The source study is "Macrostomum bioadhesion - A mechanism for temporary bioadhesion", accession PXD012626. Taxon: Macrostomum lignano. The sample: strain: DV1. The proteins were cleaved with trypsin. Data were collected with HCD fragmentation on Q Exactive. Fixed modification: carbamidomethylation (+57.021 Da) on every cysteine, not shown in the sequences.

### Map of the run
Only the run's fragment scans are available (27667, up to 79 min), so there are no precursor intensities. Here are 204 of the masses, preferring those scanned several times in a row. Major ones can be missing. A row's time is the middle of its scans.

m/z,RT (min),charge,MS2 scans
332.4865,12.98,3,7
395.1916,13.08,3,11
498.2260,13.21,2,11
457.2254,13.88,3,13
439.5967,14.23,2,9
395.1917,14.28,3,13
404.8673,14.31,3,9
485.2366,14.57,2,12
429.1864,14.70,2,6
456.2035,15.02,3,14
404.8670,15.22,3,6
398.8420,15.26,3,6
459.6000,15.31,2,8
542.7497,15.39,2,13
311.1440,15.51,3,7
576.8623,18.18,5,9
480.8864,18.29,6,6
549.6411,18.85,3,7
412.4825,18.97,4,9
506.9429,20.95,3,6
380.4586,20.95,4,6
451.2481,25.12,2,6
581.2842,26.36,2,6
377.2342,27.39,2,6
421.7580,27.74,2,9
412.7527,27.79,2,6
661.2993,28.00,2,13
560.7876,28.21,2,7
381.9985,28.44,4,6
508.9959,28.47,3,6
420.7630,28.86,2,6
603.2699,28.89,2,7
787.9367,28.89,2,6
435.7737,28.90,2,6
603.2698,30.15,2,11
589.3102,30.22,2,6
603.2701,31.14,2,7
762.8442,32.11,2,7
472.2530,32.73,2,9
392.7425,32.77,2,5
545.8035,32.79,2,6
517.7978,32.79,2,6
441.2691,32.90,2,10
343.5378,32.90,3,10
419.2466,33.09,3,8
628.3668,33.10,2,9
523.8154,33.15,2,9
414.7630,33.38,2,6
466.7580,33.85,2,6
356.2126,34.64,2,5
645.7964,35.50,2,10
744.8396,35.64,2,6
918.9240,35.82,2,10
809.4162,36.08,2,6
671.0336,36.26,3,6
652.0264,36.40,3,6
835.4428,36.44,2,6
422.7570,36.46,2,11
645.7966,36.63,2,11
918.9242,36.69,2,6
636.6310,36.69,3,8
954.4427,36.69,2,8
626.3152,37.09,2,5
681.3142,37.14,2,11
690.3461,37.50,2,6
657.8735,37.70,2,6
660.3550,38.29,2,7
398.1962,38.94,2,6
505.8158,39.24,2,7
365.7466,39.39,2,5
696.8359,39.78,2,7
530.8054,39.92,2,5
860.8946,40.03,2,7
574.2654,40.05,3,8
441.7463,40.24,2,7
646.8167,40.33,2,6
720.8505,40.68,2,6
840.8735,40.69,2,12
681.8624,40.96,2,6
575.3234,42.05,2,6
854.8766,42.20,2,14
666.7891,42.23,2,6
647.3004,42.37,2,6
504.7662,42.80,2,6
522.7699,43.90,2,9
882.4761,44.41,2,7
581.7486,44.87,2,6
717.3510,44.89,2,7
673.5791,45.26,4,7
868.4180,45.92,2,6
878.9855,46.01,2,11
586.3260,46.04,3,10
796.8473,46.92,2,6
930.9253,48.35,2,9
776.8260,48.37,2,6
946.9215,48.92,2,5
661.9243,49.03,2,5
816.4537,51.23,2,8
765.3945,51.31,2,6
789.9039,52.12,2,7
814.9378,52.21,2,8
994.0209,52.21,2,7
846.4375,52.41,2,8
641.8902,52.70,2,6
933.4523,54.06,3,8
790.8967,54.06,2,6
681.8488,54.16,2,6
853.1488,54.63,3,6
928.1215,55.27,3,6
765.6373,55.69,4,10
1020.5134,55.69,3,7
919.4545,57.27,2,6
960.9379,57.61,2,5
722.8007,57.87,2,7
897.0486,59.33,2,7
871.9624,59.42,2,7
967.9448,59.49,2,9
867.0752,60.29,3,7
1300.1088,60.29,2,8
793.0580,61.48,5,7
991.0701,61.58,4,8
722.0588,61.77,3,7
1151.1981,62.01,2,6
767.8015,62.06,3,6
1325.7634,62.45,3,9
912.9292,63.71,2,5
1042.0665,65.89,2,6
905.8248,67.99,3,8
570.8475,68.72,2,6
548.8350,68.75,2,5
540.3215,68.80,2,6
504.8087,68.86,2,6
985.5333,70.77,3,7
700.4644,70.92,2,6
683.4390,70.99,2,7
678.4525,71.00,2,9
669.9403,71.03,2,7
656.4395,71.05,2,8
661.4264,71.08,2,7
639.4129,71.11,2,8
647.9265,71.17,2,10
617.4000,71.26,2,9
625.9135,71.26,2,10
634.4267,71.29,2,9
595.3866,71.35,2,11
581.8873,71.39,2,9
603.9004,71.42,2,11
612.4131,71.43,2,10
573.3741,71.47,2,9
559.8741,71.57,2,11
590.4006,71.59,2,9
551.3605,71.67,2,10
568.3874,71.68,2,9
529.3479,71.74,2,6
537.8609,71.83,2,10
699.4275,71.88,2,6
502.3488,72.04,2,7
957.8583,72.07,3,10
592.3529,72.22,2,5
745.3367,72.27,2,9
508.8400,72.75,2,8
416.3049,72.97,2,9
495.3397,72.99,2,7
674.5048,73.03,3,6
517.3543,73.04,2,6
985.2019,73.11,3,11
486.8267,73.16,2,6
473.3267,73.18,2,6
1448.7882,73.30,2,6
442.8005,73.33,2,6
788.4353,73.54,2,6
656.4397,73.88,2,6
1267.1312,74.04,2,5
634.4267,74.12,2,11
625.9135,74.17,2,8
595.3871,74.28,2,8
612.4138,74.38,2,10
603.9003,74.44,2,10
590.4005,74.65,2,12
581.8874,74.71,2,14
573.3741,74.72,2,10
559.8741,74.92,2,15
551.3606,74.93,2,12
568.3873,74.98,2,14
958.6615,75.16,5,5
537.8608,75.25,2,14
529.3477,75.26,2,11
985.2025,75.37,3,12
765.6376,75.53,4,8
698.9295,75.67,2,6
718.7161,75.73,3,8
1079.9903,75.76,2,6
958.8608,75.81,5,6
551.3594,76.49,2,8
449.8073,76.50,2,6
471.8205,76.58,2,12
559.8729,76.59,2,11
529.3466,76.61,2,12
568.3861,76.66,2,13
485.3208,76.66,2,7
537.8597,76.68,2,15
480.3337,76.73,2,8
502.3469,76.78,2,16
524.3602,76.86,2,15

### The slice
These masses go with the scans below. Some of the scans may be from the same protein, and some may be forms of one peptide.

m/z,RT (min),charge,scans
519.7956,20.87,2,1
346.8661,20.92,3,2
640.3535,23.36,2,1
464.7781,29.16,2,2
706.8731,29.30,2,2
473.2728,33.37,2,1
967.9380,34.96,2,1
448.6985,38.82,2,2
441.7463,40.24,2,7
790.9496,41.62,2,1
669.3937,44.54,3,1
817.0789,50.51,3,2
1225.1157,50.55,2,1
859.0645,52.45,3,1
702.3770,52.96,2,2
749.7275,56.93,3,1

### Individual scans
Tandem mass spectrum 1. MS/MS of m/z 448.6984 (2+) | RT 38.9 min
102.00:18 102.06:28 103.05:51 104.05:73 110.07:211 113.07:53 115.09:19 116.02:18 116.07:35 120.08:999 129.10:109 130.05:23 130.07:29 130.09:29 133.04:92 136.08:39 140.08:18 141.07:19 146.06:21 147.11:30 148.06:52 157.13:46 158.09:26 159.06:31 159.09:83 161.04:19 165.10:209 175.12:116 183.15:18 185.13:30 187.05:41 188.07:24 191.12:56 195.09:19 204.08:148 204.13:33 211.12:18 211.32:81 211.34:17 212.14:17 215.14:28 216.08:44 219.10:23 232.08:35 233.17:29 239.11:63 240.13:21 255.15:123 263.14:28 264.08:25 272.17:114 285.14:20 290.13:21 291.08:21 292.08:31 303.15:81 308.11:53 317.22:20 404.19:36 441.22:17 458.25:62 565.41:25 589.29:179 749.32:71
Sequences that fit: {"FCLDADR": 0.30}
Explained peaks: 120.08 F immonium, 589.29 y5, 175.12 y1, 133.04 C(cam) immonium, 749.32 y6, 308.11 b2, 158.09 y1-NH3

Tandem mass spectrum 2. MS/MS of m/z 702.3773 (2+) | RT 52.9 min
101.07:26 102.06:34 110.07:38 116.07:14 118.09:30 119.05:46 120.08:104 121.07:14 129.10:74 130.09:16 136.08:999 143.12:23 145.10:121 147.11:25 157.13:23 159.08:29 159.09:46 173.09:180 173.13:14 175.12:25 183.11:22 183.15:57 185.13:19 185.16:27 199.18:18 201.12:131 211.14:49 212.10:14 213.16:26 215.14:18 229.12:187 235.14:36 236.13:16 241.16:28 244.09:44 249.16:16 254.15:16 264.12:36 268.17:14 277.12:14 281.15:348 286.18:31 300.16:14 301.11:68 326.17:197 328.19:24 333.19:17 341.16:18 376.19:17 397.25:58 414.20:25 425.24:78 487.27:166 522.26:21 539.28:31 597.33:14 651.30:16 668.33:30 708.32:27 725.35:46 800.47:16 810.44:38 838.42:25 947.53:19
Sequences that fit: {"VEVEFVTLPGWK": 0.85}
Explained peaks: 229.12 b2, 487.27 y4, 201.12 a2, 120.08 F immonium, 129.10 y1-H2O, 159.09 W immonium, 102.06 E immonium, 147.11 y1, 328.19 b3, 947.53 y8, 333.19 y2, 800.47 y7, 130.09 y1-NH3

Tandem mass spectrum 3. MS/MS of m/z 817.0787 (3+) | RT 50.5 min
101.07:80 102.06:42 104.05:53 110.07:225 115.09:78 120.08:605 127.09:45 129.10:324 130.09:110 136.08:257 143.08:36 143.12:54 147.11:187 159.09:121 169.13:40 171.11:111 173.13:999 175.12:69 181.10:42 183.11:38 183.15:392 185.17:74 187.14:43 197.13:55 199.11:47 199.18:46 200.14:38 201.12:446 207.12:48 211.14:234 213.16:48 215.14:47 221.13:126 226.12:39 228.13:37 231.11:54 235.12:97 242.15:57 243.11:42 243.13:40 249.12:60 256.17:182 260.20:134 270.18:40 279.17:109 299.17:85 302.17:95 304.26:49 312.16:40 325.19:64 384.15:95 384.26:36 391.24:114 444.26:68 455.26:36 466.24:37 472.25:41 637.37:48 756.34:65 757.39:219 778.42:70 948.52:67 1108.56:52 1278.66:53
Sequences that fit: {"SITPLGGFPHYGEVNQDFVMIK": 0.90}
Explained peaks: 173.13 a2, 120.08 F immonium, 201.12 b2, 183.15 int PL-CO, 129.10 y1-H2O, 136.08 Y immonium, 211.14 int PL, 110.07 H immonium, 147.11 y1, 260.20 y2, 391.24 y3, 171.11 int LG, 130.09 y1-NH3, 235.12 int PH, 302.17 b3, 101.07 Q immonium, 325.19 int PLGG, 197.13 int IT-H2O, 143.12 int LG-CO, 104.05 M immonium, 207.12 int PH-CO, 637.37 y5, 199.11 int TP, 215.14 int IT, 187.14 int IT-CO, 181.10 int TP-H2O, 102.06 E immonium, 243.11 int NQ, 472.25 int PLGGF, 183.11 b2-H2O, 228.13 int LGG

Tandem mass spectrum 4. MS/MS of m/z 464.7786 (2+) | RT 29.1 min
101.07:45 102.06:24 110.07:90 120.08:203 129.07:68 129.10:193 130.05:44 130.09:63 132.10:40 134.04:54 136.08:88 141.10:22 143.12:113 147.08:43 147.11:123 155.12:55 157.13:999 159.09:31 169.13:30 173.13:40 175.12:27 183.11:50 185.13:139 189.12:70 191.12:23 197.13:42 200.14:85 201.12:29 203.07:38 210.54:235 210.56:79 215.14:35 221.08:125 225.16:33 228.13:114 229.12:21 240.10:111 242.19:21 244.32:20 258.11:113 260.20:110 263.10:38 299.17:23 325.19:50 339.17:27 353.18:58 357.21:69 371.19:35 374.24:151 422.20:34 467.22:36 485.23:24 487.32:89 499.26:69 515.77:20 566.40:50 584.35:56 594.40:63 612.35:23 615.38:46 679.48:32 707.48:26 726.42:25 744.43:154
Sequences that fit: {"AIEQINLK": 0.99}
Explained peaks: 157.13 a2, 129.10 y1-H2O, 744.43 y6, 374.24 y3, 185.13 b2, 147.11 y1, 260.20 y2, 487.32 y4, 357.21 y3-NH3, 130.09 y1-NH3, 353.18 int IEQ-H2O, 615.38 y5, 101.07 Q immonium, 371.19 int IEQ, 726.42 y6-H2O, 485.23 int EQIN, 102.06 E immonium, 242.19 y2-H2O

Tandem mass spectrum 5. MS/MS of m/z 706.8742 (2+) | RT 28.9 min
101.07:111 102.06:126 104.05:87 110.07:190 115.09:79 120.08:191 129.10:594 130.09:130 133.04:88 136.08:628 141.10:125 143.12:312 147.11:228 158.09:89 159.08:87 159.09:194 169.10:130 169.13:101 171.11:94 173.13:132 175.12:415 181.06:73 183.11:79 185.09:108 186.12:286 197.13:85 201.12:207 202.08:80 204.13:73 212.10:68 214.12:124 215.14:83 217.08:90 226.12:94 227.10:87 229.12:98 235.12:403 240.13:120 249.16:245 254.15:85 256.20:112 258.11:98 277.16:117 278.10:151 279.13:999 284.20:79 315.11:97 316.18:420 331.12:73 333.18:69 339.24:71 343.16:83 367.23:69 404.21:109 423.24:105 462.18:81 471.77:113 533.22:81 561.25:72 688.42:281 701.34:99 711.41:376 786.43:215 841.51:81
Sequences that fit: {"AVGNERPTINWR": 0.90}
Explained peaks: 175.12 y1, 143.12 a2, 786.43 y6, 159.09 W immonium, 102.06 E immonium, 471.77 y7^2+, 404.21 b8-H2O^2+, 171.11 b2, 158.09 y1-NH3

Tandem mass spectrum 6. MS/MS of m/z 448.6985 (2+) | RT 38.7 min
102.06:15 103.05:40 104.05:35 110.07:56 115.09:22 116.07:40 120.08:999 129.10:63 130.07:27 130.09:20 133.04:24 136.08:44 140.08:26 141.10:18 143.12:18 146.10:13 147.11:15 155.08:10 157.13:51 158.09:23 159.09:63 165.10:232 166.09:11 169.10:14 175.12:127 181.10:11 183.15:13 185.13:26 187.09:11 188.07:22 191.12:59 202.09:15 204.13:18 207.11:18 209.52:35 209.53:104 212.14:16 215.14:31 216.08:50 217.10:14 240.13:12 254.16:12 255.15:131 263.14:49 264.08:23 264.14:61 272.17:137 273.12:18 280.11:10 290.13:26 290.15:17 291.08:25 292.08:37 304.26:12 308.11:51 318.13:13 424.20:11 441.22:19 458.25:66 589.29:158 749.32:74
Sequences that fit: {"FCLDADR": 0.50}
Explained peaks: 120.08 F immonium, 589.29 y5, 175.12 y1, 749.32 y6, 308.11 b2, 133.04 C(cam) immonium, 158.09 y1-NH3, 273.12 y2-NH3, 290.15 y2, 280.11 a2

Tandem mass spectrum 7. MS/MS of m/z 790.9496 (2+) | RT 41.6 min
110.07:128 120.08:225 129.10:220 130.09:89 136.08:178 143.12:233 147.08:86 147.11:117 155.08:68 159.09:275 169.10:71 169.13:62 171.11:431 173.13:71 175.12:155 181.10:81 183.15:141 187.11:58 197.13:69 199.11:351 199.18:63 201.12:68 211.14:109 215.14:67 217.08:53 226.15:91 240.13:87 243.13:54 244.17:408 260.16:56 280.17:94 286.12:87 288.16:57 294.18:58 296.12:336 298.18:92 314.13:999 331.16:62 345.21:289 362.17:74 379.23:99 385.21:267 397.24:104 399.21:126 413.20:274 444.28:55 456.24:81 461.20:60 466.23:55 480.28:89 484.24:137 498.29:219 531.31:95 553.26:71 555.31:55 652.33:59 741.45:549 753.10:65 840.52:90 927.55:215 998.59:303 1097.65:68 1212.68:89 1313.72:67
Sequences that fit: {"GLPTDVASVPISVTPK": 0.99}
Explained peaks: 314.13 int PTD, 741.45 y7, 171.11 b2, 244.17 y2, 296.12 int PTD-H2O, 998.59 y10, 345.21 y3, 413.20 int PTDV, 385.21 int SVTP, 143.12 a2, 129.10 y1-H2O, 498.29 int PISVT, 927.55 y9, 484.24 b5, 147.11 y1, 397.24 int SVPI, 531.31 y5, 280.17 int PIS-H2O, 298.18 int PIS, 226.15 y2-H2O, 840.52 y8, 1212.68 y12, 130.09 y1-NH3, 456.24 a5, 1097.65 y11, 1313.72 y13, 288.16 int SVT, 466.23 b5-H2O, 444.28 y4

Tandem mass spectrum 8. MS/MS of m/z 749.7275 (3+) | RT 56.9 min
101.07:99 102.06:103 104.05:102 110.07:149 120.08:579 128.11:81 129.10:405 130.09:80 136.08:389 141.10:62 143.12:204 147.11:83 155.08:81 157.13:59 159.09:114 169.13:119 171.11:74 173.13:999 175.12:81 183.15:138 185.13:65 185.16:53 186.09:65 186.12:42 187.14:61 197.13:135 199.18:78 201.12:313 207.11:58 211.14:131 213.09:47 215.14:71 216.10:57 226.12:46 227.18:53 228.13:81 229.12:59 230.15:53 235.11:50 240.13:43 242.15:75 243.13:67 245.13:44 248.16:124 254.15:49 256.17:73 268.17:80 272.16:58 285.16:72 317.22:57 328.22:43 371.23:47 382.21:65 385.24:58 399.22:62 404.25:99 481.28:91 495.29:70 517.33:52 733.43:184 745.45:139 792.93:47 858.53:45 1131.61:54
Sequences that fit: {"AVPVGQVFSQDEMIDIIGVTK as its M+1 isotope": 0.75, "AVPVGQVFSQ[Deamidated]DEMIDIIGVTK": 0.05, "AVPVGQ[Deamidated]VFSQDEMIDIIGVTK": 0.05}
The 1 Da shift has two readings: isotope or deamidation.
Explained peaks (top candidate): 120.08 F immonium, 129.10 y1-H2O, 143.12 a2, 745.45 y7, 248.16 y2, 102.06 E immonium, 104.05 M immonium, 101.07 Q immonium, 404.25 y4, 481.28 int PVGQV, 147.11 y1, 268.17 b3, 130.09 y1-NH3, 171.11 b2, 285.16 int VGQ, 495.29 y9^2+, 382.21 int PVGQ, 399.22 int DIIG, 230.15 y2-H2O, 517.33 y5, 254.15 int PVG, 371.23 int IGVT, 858.53 y8

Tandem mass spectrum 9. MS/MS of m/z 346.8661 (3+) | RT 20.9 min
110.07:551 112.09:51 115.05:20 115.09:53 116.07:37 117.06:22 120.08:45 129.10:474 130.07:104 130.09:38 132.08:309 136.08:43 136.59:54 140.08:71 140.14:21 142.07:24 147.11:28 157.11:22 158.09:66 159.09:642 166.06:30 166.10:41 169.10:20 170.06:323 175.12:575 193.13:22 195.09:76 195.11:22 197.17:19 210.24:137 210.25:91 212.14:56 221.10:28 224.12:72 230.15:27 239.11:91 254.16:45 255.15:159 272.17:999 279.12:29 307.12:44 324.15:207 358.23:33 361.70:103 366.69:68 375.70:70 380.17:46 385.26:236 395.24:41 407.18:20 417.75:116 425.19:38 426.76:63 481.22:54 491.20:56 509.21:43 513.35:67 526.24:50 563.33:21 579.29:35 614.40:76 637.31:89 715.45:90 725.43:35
Sequences that fit: {"WHTTKLPR": 0.99}
Explained peaks: 272.17 y2, 159.09 W immonium, 175.12 y1, 110.07 H immonium, 385.26 y3, 324.15 b2, 255.15 y2-NH3, 417.75 y7-H2O^2+, 239.11 int HT, 715.45 y6, 637.31 b5-NH3, 614.40 y5, 375.70 b6-NH3^2+, 513.35 y4, 158.09 y1-NH3, 426.76 y7^2+, 212.14 int TK-H2O, 136.59 y2^2+, 112.09 R-NH3 immonium, 526.24 b4, 254.16 y2-H2O, 425.19 b3, 358.23 y6^2+, 221.10 int HT-H2O, 230.15 int TK, 157.11 y1-H2O, 193.13 y3^2+, 407.18 b3-H2O

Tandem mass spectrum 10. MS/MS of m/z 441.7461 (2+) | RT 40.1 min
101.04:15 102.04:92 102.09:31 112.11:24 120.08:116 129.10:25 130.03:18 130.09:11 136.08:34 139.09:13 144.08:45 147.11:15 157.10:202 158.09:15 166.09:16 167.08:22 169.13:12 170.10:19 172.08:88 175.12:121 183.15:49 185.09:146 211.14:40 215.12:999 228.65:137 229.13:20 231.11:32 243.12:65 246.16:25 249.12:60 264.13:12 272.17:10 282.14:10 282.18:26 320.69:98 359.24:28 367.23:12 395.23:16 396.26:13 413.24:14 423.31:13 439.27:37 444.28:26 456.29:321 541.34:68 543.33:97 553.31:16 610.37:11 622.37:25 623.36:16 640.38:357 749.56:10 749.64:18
Sequences that fit: none found

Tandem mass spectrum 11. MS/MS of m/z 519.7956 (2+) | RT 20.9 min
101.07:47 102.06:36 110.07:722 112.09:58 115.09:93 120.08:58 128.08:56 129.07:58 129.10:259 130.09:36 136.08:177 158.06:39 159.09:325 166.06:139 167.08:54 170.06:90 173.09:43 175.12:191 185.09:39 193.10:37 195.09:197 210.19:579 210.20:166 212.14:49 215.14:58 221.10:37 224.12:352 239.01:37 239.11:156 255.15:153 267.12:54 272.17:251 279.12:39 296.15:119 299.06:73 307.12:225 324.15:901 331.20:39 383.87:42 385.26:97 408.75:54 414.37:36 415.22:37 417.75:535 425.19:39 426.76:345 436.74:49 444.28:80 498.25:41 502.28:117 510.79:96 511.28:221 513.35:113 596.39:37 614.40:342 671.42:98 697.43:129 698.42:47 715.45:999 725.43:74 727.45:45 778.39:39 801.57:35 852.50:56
The same neutral mass as scan 9, in a different charge state and at about the same time. Recurring here: scan 9's b3, y1, y2, y3, y4, y5, y6 and y7^2+.
Sequences that fit: {"WHTTKLPR": 0.99}
Explained peaks: 715.45 y6, 324.15 b2, 110.07 H immonium, 417.75 y7-H2O^2+, 426.76 y7^2+, 614.40 y5, 159.09 W immonium, 272.17 y2, 511.28 precursor-NH3^2+, 175.12 y1, 239.11 int HT, 255.15 y2-NH3, 697.43 y6-H2O, 296.15 a2, 513.35 y4, 385.26 y3, 510.79 precursor-H2O^2+, 444.28 int TTKL, 112.09 R-NH3 immonium, 852.50 y7, 698.42 y6-NH3, 425.19 b3, 331.20 int TTK, 596.39 y5-H2O, 221.10 int HT-H2O

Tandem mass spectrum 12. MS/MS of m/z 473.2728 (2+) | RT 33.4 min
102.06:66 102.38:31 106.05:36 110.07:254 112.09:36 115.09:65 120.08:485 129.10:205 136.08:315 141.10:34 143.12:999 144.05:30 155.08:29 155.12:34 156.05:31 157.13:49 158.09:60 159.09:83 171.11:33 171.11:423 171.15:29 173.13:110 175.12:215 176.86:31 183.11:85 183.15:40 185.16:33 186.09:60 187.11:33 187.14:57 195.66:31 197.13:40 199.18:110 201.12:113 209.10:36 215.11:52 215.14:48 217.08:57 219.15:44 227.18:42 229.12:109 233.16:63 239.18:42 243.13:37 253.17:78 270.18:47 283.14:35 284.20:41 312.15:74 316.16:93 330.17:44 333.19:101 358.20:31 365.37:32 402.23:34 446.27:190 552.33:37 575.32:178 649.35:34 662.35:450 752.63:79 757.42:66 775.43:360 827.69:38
Sequences that fit: {"AVLSELTGR": 0.99}
Explained peaks: 143.12 a2, 662.35 y6, 171.11 b2, 775.43 y7, 175.12 y1, 446.27 y4, 575.32 y5, 201.12 int LS, 173.13 int LS-CO, 333.19 y3, 316.16 y3-NH3, 183.11 int LS-H2O, 312.15 int LSE-H2O, 757.42 y7-H2O, 102.06 E immonium, 158.09 y1-NH3, 217.08 int SE, 187.14 int LT-CO, 215.11 y2-NH3, 215.14 int LT, 330.17 int LSE, 284.20 b3, 197.13 int LT-H2O, 243.13 int EL, 112.09 R-NH3 immonium

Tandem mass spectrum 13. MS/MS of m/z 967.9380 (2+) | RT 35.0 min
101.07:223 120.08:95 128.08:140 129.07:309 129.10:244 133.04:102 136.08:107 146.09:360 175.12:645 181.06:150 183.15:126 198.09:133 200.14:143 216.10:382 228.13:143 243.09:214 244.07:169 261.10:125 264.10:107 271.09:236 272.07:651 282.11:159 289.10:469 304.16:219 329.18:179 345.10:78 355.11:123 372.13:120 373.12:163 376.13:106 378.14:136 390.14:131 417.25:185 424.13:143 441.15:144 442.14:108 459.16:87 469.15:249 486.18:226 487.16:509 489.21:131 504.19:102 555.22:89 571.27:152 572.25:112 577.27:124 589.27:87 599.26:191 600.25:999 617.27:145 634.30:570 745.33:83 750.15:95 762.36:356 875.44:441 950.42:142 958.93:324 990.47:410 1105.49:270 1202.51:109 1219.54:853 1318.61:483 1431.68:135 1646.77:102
Sequences that fit: {"QCTNLVNDDIQGCIER": 0.99}
Explained peaks: 600.25 b5-NH3, 1219.54 y10, 272.07 b2-NH3, 175.12 y1, 634.30 y5, 487.16 b4-NH3, 1318.61 y11, 289.10 b2, 875.44 y7, 990.47 y8, 216.10 int TN, 762.36 y6, 958.93 precursor-H2O^2+, 1105.49 y9, 271.09 b2-H2O, 486.18 b4-H2O, 101.07 a1, 304.16 y2, 599.26 b5-H2O, 417.25 y3, 329.18 int TNL, 373.12 b3-NH3, 617.27 b5, 200.14 int NL-CO, 228.13 int NL, 1431.68 y12, 198.09 int TN-H2O, 390.14 b3, 489.21 int CTNL, 261.10 a2, 577.27 y4, 372.13 b3-H2O, 1202.51 y10-NH3, 376.13 int CTN, 504.19 b4, 133.04 C(cam) immonium, 1646.77 y14, 589.27 a5, 745.33 y6-NH3, 345.10 int NDD

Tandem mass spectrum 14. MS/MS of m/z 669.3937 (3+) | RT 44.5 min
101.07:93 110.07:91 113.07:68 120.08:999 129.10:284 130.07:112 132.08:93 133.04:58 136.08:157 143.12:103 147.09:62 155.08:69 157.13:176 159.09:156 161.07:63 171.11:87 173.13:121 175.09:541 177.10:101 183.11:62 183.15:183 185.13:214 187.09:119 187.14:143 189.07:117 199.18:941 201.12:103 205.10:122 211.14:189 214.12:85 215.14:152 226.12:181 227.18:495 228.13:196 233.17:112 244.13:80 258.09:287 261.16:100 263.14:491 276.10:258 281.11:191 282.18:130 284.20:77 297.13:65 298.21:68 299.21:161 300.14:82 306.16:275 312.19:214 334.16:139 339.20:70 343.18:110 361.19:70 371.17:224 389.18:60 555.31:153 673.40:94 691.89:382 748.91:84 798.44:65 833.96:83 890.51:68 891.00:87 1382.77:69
Sequences that fit: {"ILLAVNPQLELEKRQEL": 0.90}
Explained peaks: 199.18 a2, 227.18 b2, 691.89 y11^2+, 673.40 y5, 101.07 Q immonium, 891.00 y15^2+ isotope, 748.91 y12^2+, 833.96 y14^2+, 284.20 int LAV, 339.20 int PQL, 1382.77 y11, 890.51 y15^2+, 298.21 int LLA, 798.44 y13^2+

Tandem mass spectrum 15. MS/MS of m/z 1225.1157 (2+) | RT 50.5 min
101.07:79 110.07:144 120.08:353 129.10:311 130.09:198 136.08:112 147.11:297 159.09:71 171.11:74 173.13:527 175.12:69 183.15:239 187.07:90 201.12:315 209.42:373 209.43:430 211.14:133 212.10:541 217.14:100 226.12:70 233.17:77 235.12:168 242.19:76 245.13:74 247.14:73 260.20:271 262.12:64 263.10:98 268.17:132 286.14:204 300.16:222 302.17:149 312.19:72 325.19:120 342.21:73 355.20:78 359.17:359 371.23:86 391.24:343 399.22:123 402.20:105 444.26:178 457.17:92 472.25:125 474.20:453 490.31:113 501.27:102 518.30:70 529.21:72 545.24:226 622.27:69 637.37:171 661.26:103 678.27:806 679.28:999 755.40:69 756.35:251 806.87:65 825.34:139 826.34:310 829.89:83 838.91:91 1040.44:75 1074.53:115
Same neutral mass as scan 3, at another charge and at about the same time. The peaks in common include that scan's b2, b3, y1, y2, y3 and y5.
Sequences that fit: {"SITPLGGFPHYGEVNQDFVMIK": 0.90}
Explained peaks: 173.13 a2, 359.17 int GGFP, 120.08 F immonium, 391.24 y3, 201.12 b2, 129.10 y1-H2O, 147.11 y1, 260.20 y2, 286.14 int GEV, 130.09 y1-NH3, 637.37 y5, 302.17 b3, 110.07 H immonium, 268.17 int PLG, 472.25 int PLGGF, 399.22 b4, 325.19 int PLGG, 1074.53 y19^2+, 490.31 y4, 136.08 Y immonium, 838.91 y14^2+, 371.23 a4, 101.07 Q immonium, 242.19 y2-H2O, 312.19 int ITP, 755.40 b8-H2O, 262.12 int GGF

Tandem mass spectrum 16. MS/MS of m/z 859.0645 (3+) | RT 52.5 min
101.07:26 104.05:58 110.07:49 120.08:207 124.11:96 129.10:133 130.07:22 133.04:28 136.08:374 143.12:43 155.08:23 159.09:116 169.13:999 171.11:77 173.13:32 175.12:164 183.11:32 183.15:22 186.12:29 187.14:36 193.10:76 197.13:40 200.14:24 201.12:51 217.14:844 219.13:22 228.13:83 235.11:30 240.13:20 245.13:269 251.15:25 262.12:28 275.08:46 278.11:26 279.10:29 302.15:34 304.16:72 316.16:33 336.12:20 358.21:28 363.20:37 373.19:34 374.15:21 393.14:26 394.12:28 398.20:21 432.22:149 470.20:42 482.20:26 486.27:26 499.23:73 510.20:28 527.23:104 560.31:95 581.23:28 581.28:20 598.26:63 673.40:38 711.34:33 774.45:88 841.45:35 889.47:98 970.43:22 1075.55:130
Sequences that fit: not identified

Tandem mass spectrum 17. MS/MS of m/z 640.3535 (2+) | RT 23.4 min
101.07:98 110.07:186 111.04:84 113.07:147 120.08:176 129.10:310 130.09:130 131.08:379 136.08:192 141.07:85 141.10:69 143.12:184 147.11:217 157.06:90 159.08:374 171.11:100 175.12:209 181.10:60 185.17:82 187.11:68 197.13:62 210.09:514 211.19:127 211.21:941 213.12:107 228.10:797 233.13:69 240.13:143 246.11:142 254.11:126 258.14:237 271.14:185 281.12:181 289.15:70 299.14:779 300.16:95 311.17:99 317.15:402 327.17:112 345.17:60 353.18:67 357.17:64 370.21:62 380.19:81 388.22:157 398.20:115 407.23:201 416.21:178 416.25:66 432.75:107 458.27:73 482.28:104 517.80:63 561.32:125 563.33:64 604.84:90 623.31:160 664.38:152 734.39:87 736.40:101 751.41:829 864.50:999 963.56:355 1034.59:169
Sequences that fit: {"ASSAVLSTRPYK": 0.99}
Explained peaks: 864.50 y7, 751.41 y6, 228.10 b3-H2O, 299.14 b4-H2O, 317.15 b4, 131.08 a2, 159.08 b2, 963.56 y8, 129.10 y1-H2O, 258.14 int SAV, 147.11 y1, 407.23 y3, 136.08 Y immonium, 143.12 int AV-CO, 416.21 b5, 1034.59 y9, 388.22 a5, 664.38 y5, 240.13 int SAV-H2O, 246.11 b3, 130.09 y1-NH3, 561.32 y10^2+, 398.20 b5-H2O, 432.75 y7^2+, 482.28 y8^2+, 171.11 int AV, 604.84 y11^2+, 734.39 y6-NH3, 141.07 b2-H2O, 458.27 int LSTR, 289.15 a4, 563.33 y4, 517.80 y9^2+, 345.17 int SSAV

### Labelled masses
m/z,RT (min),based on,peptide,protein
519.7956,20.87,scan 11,WHTTKLPR,60S ribosomal protein L3 (A0A267G8I1)
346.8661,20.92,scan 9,WHTTKLPR,60S ribosomal protein L3 (A0A267G8I1)
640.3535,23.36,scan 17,ASSAVLSTRPYK,Pyruvate dehydrogenase E1 component subunit alpha (A0A1I8HX36)
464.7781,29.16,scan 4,AIEQINLK,60S ribosomal protein L3 (A0A267G8I1)
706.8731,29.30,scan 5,AVGNERPTINWR,Ig-like domain-containing protein (A0A267DQY1)
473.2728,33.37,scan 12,AVLSELTGR,Pyruvate dehydrogenase E1 component subunit alpha (A0A1I8HX36)
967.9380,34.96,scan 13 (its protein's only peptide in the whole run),QCTNLVNDDIQGCIER,Uncharacterized protein (A0A267GIK9) (rests on one peptide)
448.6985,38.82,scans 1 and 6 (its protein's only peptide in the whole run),FCLDADR (uncertain),"Protein kinase domain-containing protein (A0A1I8F639), if the peptide is right (rests on one peptide)"
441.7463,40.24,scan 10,unknown,-
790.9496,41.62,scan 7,GLPTDVASVPISVTPK,Ig-like domain-containing protein (A0A267DQY1)
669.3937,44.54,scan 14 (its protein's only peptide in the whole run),ILLAVNPQLELEKRQEL,Enoyl reductase (ER) domain-containing protein (A0A267G6H4) (rests on one peptide)
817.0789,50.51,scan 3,SITPLGGFPHYGEVNQDFVMIK,60S ribosomal protein L3 (A0A267G8I1)
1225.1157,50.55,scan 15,SITPLGGFPHYGEVNQDFVMIK,60S ribosomal protein L3 (A0A267G8I1)
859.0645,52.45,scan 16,unknown,-
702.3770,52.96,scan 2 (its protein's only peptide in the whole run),VEVEFVTLPGWK,Uncharacterized protein (A0A267DAF9) (rests on one peptide)
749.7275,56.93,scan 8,AVPVGQVFSQDEMIDIIGVTK as its M+1 isotope (uncertain),60S ribosomal protein L3 (A0A267G8I1)

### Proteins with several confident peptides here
- Scans 3, 4, 8, 9, 11 and 15: 4 peptides of 60S ribosomal protein L3 (BOX15_Mlig033452g2, A0A267G8I1). These scans cover residues 203-223, 234-241, 311-332 and 357-364 of its 396 residues.
- Scans 5 and 7: 2 peptides of Ig-like domain-containing protein (BOX15_Mlig010327g1, A0A267DQY1). These scans cover residues 229-244 and 793-804 of its 872 residues.
- Scans 12 and 17: 2 peptides of Pyruvate dehydrogenase E1 component subunit alpha (A0A1I8HX36). These scans cover residues 207-218 and 309-317 of its 568 residues.